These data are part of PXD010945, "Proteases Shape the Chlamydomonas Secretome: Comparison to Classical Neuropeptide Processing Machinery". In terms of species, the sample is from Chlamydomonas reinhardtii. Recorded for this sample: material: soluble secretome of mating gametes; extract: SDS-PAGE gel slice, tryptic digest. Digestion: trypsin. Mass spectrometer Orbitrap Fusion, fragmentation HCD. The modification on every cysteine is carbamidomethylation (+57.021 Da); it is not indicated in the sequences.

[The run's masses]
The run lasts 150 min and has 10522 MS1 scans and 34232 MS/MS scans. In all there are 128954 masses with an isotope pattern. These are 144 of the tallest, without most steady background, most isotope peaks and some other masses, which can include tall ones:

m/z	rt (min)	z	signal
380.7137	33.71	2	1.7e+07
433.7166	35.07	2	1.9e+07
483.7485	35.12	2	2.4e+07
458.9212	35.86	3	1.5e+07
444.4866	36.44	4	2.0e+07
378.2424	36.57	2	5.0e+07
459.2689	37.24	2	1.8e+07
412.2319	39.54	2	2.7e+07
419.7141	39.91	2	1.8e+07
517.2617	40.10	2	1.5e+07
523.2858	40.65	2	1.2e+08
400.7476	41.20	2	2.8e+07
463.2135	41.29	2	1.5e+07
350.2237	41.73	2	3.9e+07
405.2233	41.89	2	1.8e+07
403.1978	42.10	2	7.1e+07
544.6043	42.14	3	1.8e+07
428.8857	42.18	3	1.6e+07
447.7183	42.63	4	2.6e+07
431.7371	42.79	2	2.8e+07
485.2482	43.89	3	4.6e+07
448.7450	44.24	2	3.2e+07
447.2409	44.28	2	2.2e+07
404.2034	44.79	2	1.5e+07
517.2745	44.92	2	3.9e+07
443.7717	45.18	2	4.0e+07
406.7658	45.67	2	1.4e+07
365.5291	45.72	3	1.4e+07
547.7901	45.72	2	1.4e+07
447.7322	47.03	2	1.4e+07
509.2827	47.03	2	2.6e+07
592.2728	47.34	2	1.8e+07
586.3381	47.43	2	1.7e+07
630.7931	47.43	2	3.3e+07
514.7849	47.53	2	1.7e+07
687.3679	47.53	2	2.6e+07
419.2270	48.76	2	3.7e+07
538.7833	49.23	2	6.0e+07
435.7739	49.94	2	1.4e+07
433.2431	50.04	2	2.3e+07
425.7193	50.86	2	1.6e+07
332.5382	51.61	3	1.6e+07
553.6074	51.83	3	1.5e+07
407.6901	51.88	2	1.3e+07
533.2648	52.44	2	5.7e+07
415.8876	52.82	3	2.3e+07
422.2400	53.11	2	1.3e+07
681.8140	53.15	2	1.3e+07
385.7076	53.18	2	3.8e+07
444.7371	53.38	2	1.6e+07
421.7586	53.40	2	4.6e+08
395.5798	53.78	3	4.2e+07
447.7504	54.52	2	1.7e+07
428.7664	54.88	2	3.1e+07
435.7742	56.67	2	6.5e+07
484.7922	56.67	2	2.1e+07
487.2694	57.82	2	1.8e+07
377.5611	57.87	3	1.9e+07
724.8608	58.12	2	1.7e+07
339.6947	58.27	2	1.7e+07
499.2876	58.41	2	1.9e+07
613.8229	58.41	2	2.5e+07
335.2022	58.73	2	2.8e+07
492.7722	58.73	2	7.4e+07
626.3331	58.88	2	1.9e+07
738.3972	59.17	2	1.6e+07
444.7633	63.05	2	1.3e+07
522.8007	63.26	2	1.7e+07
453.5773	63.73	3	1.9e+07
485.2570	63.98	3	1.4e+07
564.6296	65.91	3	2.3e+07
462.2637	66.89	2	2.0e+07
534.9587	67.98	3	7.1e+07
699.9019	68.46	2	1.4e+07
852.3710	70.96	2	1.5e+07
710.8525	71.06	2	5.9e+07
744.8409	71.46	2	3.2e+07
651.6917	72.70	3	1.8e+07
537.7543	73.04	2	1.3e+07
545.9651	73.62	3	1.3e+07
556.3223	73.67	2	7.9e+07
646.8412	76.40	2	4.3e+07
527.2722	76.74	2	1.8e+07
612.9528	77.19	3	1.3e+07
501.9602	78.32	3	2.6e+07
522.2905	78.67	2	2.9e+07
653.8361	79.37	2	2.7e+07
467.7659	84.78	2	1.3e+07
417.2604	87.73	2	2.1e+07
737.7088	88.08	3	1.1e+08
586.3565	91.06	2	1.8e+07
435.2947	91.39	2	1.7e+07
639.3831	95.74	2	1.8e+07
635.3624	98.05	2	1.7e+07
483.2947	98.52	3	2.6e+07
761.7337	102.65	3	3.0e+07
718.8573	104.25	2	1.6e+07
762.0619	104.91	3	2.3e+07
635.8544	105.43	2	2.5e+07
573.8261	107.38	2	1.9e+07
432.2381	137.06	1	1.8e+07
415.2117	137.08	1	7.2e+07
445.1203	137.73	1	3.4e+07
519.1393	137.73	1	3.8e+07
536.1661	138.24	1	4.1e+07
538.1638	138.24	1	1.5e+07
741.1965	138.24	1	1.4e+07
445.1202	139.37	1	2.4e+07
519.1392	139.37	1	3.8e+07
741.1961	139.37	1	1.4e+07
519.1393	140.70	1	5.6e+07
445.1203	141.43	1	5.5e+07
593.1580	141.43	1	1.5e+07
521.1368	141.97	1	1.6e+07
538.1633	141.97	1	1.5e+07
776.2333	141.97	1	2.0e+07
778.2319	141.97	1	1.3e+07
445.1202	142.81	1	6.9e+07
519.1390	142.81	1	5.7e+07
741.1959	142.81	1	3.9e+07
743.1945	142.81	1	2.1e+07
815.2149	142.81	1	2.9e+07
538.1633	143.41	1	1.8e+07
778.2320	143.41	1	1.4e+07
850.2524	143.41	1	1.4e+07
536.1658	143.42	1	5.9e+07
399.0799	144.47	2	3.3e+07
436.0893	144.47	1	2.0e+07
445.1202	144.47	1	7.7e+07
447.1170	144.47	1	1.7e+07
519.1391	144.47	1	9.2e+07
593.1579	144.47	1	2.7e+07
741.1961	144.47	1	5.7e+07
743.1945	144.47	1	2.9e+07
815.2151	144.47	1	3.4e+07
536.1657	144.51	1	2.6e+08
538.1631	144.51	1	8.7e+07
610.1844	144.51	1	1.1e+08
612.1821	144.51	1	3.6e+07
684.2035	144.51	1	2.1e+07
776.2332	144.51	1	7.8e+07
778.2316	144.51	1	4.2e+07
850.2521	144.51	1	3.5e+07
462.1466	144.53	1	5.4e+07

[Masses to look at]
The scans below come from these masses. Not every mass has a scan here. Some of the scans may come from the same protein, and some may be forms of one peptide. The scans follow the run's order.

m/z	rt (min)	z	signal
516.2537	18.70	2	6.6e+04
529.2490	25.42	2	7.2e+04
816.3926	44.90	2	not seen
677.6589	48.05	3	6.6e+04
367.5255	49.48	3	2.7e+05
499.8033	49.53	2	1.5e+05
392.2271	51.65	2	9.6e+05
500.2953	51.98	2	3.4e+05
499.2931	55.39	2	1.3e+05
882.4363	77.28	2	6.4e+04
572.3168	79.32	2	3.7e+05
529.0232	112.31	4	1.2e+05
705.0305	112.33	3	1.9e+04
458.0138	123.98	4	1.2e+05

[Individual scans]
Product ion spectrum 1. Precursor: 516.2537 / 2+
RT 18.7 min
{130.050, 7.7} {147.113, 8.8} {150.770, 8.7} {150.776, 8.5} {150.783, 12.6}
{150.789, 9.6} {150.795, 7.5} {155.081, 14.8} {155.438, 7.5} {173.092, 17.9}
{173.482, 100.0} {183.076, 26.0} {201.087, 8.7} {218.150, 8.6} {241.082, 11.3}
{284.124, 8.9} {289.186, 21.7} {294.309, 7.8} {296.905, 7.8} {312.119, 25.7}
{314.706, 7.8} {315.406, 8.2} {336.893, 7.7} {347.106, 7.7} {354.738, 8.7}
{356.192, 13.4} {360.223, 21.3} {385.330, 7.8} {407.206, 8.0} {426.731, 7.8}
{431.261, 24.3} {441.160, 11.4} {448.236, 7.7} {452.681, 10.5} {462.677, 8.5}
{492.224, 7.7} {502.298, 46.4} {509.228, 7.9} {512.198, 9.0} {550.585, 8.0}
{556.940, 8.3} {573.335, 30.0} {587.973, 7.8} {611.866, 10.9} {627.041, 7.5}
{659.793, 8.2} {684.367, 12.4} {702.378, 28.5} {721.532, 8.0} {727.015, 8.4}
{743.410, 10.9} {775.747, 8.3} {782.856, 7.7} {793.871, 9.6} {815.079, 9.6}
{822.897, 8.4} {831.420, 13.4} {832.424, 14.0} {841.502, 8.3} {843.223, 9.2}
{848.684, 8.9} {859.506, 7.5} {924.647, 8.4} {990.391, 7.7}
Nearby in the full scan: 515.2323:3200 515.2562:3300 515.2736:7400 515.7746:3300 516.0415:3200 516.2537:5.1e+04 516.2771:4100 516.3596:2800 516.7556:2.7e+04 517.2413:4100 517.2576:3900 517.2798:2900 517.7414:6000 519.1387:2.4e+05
Explained peaks: y(1) +K at 147.113; y(2) +A at 218.150; y(3) +A at 289.186; y(4) +A at 360.223; y(5) +A at 431.261; y(6) +A at 502.298; y(7) +A at 573.335; y(8) +E at 702.378; y(9) +E at 831.420; b(2) +EA at 201.087; y(8)-H2O at 684.367; y(9)-H2O 2+ at 407.206; b(2)-H2O at 183.076; b(3)-H2O at 312.119; b(4)-H2O at 441.160; b(5)-H2O at 512.198; a(2) at 173.092; y(9) isotope at 832.424
Best match: EAEEAAAAAAK (0.99)
Source protein: RING-type domain-containing protein (CHLRE_01g007774v5, A0A2K3E565)

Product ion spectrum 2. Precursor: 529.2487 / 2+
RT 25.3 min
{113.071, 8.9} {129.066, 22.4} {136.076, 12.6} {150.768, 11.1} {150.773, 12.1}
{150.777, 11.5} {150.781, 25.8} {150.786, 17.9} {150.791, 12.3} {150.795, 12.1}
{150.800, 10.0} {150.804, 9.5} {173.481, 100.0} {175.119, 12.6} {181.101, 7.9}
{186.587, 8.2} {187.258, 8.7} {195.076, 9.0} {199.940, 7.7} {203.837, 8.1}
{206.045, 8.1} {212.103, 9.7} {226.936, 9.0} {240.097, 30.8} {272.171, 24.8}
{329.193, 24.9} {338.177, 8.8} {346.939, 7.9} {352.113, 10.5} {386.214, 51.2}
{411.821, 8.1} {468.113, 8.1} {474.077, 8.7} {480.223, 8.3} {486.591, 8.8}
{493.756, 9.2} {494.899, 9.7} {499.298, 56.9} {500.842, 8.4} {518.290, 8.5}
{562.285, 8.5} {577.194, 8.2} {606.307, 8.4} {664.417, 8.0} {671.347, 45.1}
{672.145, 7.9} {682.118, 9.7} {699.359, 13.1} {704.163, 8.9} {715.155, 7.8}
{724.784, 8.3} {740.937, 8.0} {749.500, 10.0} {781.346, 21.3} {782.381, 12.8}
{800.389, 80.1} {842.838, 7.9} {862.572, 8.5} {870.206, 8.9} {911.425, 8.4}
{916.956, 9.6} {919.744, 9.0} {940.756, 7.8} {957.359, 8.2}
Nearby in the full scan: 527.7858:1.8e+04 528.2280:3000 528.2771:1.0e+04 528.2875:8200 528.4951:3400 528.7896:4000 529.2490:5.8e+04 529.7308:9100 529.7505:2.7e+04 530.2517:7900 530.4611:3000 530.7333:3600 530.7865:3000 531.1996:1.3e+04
Explained peaks: y(1) +R at 175.119; y(2) +P at 272.171; y(3) +G at 329.193; y(4) +G at 386.214; y(5) +L at 499.298; y(7) +GD at 671.347; y(8) +E at 800.389; y(8)-H2O at 782.381; y(9)-NH3 at 911.425; b(2)-H2O at 240.097; internal GGP at 212.103
Best match: EQEGDLGGPR (0.99)
Source protein: Flagellar associated protein (CHLRE_12g486550v5, A0A2K3D2F0)

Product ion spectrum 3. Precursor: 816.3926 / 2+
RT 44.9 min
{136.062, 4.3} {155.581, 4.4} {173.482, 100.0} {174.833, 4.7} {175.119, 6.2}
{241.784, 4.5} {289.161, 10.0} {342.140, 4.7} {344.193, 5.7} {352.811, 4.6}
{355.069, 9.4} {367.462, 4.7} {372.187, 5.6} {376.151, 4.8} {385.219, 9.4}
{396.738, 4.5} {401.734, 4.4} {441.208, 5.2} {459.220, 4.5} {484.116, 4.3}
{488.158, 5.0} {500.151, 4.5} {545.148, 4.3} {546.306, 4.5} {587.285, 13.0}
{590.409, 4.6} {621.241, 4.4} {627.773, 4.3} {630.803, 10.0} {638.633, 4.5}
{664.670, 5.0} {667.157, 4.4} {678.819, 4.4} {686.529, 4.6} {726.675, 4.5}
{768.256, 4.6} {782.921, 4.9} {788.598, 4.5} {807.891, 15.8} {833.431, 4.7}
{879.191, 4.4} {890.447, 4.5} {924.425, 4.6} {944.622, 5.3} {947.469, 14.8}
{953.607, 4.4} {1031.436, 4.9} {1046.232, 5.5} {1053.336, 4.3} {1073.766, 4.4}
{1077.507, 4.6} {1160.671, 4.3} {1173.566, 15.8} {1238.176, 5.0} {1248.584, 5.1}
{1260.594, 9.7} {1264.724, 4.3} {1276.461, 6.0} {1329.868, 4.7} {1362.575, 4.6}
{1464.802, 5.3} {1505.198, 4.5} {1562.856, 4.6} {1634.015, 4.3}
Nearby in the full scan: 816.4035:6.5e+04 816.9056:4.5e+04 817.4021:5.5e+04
Explained peaks: y(1) +R at 175.119; y(9) at 833.431; y(10) +G at 890.447; y(11) +G at 947.469; y(13) +PE at 1173.566; y(13) 2+ at 587.285; y(14) +S at 1260.594; y(14) 2+ at 630.803; b(5) at 372.187; b(6) +S at 459.220; b(6)-H2O at 441.208; a(5) at 344.193
Best match: GSAGVSPEGGPAGGYAAAR (0.90)
Source protein: Flagellar associated protein (CHLRE_14g625550v5, A0A2K3CYA1)

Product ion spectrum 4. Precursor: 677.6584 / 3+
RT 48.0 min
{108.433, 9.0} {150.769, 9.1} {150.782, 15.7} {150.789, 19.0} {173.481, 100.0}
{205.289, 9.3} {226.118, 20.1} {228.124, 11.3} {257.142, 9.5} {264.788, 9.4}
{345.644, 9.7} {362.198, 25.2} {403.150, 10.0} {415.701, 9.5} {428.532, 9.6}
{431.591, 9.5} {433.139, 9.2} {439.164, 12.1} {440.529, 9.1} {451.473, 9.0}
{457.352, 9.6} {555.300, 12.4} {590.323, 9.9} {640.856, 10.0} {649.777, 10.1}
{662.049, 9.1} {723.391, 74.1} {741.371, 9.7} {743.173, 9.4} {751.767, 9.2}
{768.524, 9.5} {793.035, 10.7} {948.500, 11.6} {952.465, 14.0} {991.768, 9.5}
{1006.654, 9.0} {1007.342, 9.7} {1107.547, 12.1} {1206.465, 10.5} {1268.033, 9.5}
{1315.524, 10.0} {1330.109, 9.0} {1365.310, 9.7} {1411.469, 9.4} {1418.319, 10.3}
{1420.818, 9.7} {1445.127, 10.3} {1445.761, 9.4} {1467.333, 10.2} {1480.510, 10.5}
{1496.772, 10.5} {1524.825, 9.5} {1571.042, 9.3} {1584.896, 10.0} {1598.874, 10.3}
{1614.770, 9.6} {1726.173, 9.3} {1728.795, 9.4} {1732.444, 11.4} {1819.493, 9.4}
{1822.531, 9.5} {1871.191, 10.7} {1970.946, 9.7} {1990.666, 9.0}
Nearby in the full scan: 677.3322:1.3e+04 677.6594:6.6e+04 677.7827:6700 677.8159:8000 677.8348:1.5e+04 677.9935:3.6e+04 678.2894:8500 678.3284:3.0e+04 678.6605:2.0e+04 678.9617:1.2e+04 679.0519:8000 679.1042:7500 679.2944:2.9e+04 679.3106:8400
Explained peaks: y(5) at 555.300; y(7) +PA at 723.391; y(7) 2+ at 362.198; y(9) +PQ at 948.500; b(15)-H2O at 1614.770
Best match: EVTM(ox)QYVSEPQPAVGSHR (0.60)
Source protein: Flagellar associated protein (CHLRE_12g486550v5, A0A2K3D2F0), if the peptide is right

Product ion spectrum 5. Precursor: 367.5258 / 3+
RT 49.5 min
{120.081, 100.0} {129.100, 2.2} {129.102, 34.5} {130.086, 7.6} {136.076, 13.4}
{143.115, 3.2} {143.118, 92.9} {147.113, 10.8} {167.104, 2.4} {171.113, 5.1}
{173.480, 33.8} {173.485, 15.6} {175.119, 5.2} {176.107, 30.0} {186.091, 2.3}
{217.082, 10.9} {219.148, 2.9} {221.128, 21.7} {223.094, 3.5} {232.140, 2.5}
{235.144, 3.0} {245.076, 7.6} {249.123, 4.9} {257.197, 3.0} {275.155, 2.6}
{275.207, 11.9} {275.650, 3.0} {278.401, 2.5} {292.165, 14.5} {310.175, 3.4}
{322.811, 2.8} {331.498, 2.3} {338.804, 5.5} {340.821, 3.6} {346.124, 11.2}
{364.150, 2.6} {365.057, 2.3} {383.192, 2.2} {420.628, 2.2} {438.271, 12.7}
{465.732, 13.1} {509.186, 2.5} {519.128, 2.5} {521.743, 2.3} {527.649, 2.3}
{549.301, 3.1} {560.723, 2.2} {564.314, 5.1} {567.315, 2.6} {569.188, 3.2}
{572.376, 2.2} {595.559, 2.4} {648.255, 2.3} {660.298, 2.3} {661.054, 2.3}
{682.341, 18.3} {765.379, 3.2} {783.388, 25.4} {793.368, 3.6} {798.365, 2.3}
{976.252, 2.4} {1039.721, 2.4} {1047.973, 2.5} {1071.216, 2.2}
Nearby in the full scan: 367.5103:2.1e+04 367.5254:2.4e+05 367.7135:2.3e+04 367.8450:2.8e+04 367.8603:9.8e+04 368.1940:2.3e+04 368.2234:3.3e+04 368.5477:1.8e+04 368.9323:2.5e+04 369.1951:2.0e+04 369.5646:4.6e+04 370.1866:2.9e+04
Explained peaks: y(1) +K at 147.113; y(2) +K at 275.207; y(3) +Y at 438.271; y(4) +E at 567.315; y(5) +D at 682.341; y(6) +T at 783.388; y(7) 2+ +F at 465.732; b(2) +GI at 171.113; y(1)-H2O at 129.102; y(1)-NH3 at 130.086; y(2)-H2O at 257.197; y(4)-H2O at 549.301; y(4)-H2O 2+ at 275.155; y(4)-NH3 2+ at 275.650; y(6)-H2O at 765.379; y(6)-H2O 2+ at 383.192; a(2) at 143.118; internal TD at 217.082; internal FT-CO at 221.128; internal DE at 245.076; internal FT at 249.123; internal YK at 292.165; internal TDE at 346.124; internal FTD at 364.150; internal TDEY at 509.186; immonium F at 120.081; immonium Y at 136.076
Best match: GIFTDEYKK (0.99)
Source protein: Uncharacterized protein (CHLRE_06g262850v5, A8HX77)

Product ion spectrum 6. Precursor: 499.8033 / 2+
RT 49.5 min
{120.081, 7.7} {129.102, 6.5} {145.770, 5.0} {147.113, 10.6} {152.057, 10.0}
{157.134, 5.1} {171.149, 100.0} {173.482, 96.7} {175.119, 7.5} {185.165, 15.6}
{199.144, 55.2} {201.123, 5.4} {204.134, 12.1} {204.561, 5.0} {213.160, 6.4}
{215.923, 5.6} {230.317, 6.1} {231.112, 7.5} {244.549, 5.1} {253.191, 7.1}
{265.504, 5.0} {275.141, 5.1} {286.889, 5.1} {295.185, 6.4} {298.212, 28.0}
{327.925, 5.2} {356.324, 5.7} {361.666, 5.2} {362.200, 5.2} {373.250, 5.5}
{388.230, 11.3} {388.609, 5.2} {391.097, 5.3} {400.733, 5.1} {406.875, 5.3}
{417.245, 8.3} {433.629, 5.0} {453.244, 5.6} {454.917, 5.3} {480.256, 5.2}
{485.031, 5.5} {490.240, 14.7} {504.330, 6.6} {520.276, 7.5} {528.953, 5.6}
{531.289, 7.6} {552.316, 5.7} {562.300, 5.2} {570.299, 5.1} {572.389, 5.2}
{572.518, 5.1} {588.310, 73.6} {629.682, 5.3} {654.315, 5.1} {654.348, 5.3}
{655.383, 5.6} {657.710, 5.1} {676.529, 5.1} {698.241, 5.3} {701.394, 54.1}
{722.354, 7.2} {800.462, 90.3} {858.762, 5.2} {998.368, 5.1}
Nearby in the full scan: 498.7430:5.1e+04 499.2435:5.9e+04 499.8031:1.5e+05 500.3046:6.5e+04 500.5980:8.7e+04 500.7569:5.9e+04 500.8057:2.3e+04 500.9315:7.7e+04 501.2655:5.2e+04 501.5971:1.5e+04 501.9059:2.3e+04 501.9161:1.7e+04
Explained peaks: y(1) +K at 147.113; y(2) +G at 204.134; y(5) +GGV at 417.245; y(6) +N at 531.289; y(7) +G at 588.310; y(8) +L at 701.394; y(9) +V at 800.462; y(9) 2+ at 400.733; b(2) +VV at 199.144; b(3) +V at 298.212; y(1)-H2O at 129.102; a(2) at 171.149; internal VL-CO at 185.165; internal VL at 213.160
Best match: VVVLGNGGVGK (0.99)
Source protein: Uncharacterized protein (CHLRE_06g262850v5, A8HX77)

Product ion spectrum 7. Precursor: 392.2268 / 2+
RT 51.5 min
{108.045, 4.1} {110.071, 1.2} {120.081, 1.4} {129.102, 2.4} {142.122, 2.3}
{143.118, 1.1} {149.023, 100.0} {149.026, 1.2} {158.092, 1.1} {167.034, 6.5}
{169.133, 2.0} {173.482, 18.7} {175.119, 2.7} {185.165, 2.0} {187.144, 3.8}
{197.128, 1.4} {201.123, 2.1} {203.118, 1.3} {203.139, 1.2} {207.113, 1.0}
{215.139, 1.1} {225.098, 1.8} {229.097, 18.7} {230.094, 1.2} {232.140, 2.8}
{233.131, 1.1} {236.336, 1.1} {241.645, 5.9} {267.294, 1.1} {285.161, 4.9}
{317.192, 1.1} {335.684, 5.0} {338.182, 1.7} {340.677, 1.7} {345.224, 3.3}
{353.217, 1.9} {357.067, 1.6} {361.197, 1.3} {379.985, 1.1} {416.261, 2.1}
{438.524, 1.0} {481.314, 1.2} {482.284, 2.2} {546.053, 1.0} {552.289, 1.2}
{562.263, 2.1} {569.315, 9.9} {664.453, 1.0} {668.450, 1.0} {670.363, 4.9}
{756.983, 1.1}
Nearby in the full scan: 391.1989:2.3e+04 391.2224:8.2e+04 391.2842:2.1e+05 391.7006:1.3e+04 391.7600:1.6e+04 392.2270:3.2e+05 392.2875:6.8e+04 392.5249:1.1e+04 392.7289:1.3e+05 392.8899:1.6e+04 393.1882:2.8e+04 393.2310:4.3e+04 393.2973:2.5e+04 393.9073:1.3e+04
Explained peaks: y(1) +R at 175.119; y(3) +GL at 345.224; y(5) +HS at 569.315; y(5) 2+ at 285.161; y(6) +T at 670.363; y(6) 2+ at 335.684; b(2) +LT at 215.139; y(1)-NH3 at 158.092; y(5)-NH3 at 552.289; b(2)-H2O at 197.128; a(2) at 187.144; immonium H at 110.071
Best match: LTHSGLR (0.30)

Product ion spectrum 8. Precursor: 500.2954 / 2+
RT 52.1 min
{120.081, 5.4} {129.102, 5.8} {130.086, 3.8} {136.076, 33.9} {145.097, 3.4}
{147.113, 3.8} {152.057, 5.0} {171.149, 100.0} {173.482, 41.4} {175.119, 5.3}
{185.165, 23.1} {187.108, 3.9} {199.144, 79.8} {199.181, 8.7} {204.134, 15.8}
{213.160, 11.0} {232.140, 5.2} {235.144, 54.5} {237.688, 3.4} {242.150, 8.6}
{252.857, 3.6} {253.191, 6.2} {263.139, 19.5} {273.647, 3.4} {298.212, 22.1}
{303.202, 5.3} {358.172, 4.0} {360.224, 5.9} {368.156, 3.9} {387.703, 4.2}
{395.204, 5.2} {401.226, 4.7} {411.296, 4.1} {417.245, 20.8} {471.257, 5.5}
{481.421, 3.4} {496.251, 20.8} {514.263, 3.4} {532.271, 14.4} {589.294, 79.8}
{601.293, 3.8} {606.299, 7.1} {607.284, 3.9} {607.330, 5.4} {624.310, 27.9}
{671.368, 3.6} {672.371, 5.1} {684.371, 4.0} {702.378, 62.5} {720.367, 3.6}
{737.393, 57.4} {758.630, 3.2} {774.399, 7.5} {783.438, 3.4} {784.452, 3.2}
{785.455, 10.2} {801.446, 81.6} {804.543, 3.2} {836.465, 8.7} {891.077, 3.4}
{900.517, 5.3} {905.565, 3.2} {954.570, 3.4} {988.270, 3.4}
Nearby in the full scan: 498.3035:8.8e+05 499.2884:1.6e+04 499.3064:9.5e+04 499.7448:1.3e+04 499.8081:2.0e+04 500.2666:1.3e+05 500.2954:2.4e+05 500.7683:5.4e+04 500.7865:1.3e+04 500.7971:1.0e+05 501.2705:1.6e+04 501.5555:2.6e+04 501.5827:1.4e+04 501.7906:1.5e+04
Against scan 6, the neutral mass is about 0.98 Da heavier. Recurring here: scan 6's b(2), b(3), y(1), y(2) and y(5). Shifted by that mass, divided by the ion's charge: that scan's y(6) to 532.271, y(7) to 589.294, y(8) to 702.378, y(9) to 801.446, y(9) 2+ to 401.226.
Explained peaks: y(1) +K at 147.113; y(2) +G at 204.134; y(3) +V at 303.202; y(4) +G at 360.224; y(5) +G at 417.245; y(6) +N(deam) at 532.271; y(7) +G at 589.294; y(8) +L at 702.378; y(9) +V at 801.446; y(9) 2+ at 401.226; y(10) +V at 900.517; b(2) +VV at 199.144; b(3) +V at 298.212; b(4) +L at 411.296; y(1)-H2O at 129.102; y(1)-NH3 at 130.086; y(2)-NH3 at 187.108; a(2) at 171.149; internal VL-CO at 185.165; internal VL at 213.160
Best match: VVVLGN(deam)GGVGK (0.99)
Source protein: Uncharacterized protein (CHLRE_06g262850v5, A8HX77)

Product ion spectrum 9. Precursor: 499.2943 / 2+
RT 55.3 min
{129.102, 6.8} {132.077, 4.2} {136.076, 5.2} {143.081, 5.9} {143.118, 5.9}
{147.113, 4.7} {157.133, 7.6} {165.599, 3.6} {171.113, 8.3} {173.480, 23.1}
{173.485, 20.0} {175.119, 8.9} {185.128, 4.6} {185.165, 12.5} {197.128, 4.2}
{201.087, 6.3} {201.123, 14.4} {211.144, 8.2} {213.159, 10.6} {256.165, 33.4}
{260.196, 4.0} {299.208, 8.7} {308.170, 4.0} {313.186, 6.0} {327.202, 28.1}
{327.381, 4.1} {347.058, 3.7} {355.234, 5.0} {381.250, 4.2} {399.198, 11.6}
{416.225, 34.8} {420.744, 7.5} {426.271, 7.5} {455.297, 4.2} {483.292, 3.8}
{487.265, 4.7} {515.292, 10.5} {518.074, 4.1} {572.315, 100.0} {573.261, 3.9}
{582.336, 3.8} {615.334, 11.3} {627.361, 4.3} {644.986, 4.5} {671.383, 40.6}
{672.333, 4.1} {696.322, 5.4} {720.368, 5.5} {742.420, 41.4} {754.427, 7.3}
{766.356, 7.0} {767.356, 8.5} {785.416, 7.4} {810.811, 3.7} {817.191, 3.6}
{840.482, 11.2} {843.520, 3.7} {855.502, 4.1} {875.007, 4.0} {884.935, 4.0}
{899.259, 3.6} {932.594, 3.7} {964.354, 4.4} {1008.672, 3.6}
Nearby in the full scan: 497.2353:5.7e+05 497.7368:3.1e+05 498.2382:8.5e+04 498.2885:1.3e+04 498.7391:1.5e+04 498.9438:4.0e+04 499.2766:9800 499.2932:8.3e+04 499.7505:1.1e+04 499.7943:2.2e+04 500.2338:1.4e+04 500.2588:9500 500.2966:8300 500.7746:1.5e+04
Explained peaks: y(1) +R at 175.119; y(4) +PSG at 416.225; y(5) +V at 515.292; y(6) +G at 572.315; y(7) +V at 671.383; y(8) +A at 742.420; y(9) +L at 855.502; b(2) +AA at 143.081; b(3) +L at 256.165; b(4) +A at 327.202; b(5) +V at 426.271; b(6) +G at 483.292; y(4)-NH3 at 399.198; a(4) at 299.208; a(6) at 455.297; internal AV-CO at 143.118; internal AL-CO at 157.133; internal AV at 171.113; internal AL at 185.128; internal VP at 197.128; internal ALAV at 355.234
Best match: AALAVGVPSGR (0.99)
Source protein: Flagellar associated protein (CHLRE_12g486550v5, A0A2K3D2F0)

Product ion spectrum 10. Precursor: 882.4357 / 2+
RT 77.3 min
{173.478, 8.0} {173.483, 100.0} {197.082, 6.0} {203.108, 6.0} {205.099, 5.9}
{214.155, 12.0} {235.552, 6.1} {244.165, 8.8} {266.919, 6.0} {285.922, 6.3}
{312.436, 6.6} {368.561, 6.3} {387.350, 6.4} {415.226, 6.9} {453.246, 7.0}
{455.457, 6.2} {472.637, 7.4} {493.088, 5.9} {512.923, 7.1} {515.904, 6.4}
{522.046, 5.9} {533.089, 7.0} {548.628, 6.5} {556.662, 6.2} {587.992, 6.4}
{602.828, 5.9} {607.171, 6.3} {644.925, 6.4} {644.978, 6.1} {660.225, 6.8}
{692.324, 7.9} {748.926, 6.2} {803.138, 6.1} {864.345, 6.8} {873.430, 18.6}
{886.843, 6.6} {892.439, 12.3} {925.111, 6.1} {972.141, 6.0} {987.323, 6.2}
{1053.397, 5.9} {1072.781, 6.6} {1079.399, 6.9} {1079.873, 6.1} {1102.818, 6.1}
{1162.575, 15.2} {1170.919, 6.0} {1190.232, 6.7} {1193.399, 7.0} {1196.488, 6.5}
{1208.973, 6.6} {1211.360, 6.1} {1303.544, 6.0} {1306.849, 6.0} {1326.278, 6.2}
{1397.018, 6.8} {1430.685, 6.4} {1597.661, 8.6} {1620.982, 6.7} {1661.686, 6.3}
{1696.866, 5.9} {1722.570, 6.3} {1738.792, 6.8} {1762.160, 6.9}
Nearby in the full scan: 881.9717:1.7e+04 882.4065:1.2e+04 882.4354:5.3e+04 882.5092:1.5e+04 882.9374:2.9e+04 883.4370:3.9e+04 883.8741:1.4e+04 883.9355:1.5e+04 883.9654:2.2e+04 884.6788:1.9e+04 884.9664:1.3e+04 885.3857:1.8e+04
Explained peaks: none
Best match: none found

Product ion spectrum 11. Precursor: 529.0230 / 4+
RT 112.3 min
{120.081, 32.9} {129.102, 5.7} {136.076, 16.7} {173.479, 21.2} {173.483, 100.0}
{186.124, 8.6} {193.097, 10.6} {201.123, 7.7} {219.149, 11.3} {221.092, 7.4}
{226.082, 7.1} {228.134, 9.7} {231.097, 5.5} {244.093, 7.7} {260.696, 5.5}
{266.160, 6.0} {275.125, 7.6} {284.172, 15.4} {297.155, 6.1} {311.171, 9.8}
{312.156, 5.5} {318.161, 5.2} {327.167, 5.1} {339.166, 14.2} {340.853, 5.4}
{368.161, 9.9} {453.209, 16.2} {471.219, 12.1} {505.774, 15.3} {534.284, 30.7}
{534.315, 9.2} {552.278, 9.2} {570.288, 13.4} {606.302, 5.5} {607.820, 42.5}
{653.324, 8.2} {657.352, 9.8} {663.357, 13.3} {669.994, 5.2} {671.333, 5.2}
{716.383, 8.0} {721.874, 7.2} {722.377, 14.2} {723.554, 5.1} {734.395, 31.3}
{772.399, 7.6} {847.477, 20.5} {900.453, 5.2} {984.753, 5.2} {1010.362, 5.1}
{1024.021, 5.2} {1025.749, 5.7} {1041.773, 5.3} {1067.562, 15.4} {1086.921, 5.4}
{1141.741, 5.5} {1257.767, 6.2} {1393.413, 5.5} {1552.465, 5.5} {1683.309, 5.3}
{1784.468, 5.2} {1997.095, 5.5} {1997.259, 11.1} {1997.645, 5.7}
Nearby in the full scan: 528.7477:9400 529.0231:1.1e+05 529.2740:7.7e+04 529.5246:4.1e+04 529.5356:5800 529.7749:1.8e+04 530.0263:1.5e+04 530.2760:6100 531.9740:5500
Explained peaks: y(2) +HK at 284.172; y(4) +LH at 534.315; y(5) +E at 663.357; y(6) +A at 734.395; y(7) +L at 847.477; y(8) 2+ +Y at 505.774; y(9) +G at 1067.562; y(9) 2+ at 534.284; y(10) 2+ +F at 607.820; y(11) 2+ +V at 657.352; y(12) 2+ +E at 721.874; y(13) 2+ +T at 772.399; b(2) +EN at 244.093; b(4) +IN at 471.219; b(5) +V at 570.288; b(6) +T at 671.333; y(1)-H2O at 129.102; y(2)-H2O at 266.160; y(6)-H2O at 716.383; b(2)-H2O at 226.082; b(3)-H2O at 339.166; b(4)-H2O at 453.209; b(5)-H2O at 552.278; b(6)-H2O at 653.324; internal GY-CO at 193.097; internal VT at 201.123; internal GY at 221.092; internal NI at 228.134; internal TE at 231.097; internal HH at 275.125; internal FGY at 368.161; immonium F at 120.081; immonium Y at 136.076
Best match: ENINVTEVFGYLAELHHK (0.99)
Source protein: Uncharacterized protein (CHLRE_06g262850v5, A8HX77)

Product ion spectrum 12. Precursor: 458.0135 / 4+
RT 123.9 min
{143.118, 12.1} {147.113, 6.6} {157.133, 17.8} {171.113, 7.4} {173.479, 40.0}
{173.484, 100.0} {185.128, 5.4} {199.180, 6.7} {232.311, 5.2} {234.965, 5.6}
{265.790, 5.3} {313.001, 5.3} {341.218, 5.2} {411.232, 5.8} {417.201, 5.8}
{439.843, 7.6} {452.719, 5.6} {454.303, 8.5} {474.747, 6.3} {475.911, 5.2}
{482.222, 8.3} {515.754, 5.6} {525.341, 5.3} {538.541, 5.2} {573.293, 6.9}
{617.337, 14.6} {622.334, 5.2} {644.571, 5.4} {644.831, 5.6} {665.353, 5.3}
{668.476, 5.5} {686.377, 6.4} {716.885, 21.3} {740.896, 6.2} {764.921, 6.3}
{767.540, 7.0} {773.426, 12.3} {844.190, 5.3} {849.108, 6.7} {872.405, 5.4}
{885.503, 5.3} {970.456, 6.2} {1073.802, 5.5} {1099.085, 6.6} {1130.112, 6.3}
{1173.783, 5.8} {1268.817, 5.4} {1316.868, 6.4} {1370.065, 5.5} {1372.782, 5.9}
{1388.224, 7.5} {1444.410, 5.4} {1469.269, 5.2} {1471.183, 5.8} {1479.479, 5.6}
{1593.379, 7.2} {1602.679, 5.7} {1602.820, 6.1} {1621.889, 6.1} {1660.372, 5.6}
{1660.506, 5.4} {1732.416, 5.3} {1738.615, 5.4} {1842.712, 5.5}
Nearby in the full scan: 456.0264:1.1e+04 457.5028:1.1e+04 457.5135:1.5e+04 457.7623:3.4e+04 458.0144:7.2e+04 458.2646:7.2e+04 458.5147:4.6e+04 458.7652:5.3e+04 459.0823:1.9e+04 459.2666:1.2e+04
Explained peaks: none
Best match: no peptide assigned

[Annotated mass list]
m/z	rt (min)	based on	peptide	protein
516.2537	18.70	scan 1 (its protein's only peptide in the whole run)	EAEEAAAAAAK	RING-type domain-containing protein (A0A2K3E565) (rests on one peptide)
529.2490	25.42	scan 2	EQEGDLGGPR	Flagellar associated protein (A0A2K3D2F0)
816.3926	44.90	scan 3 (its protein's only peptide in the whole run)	GSAGVSPEGGPAGGYAAAR	Flagellar associated protein (A0A2K3CYA1) (rests on one peptide)
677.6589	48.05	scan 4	EVTM(ox)QYVSEPQPAVGSHR (uncertain)	Flagellar associated protein (A0A2K3D2F0), if the peptide is right
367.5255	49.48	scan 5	GIFTDEYKK	Uncharacterized protein (A8HX77)
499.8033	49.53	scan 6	VVVLGNGGVGK	Uncharacterized protein (A8HX77)
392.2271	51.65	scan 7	LTHSGLR (only a guess)	-
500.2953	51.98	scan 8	VVVLGN(deam)GGVGK	Uncharacterized protein (A8HX77)
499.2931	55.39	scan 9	AALAVGVPSGR	Flagellar associated protein (A0A2K3D2F0)
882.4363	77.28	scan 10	unknown	-
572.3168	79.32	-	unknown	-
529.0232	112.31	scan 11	ENINVTEVFGYLAELHHK	Uncharacterized protein (A8HX77)
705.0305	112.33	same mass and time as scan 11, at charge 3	ENINVTEVFGYLAELHHK	Uncharacterized protein (A8HX77)
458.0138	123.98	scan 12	unknown	-

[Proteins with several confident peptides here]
- Scans 2 and 9: 2 peptides of Flagellar associated protein (CHLRE_12g486550v5, A0A2K3D2F0). These scans cover residues 449-459 and 517-526 of its 571 residues. Scan 4 may belong here too.
- Scans 5, 6, 8 and 11: 3 peptides of Uncharacterized protein (CHLRE_06g262850v5, A8HX77). These scans cover residues 11-21, 31-39 and 155-172 of its 256 residues.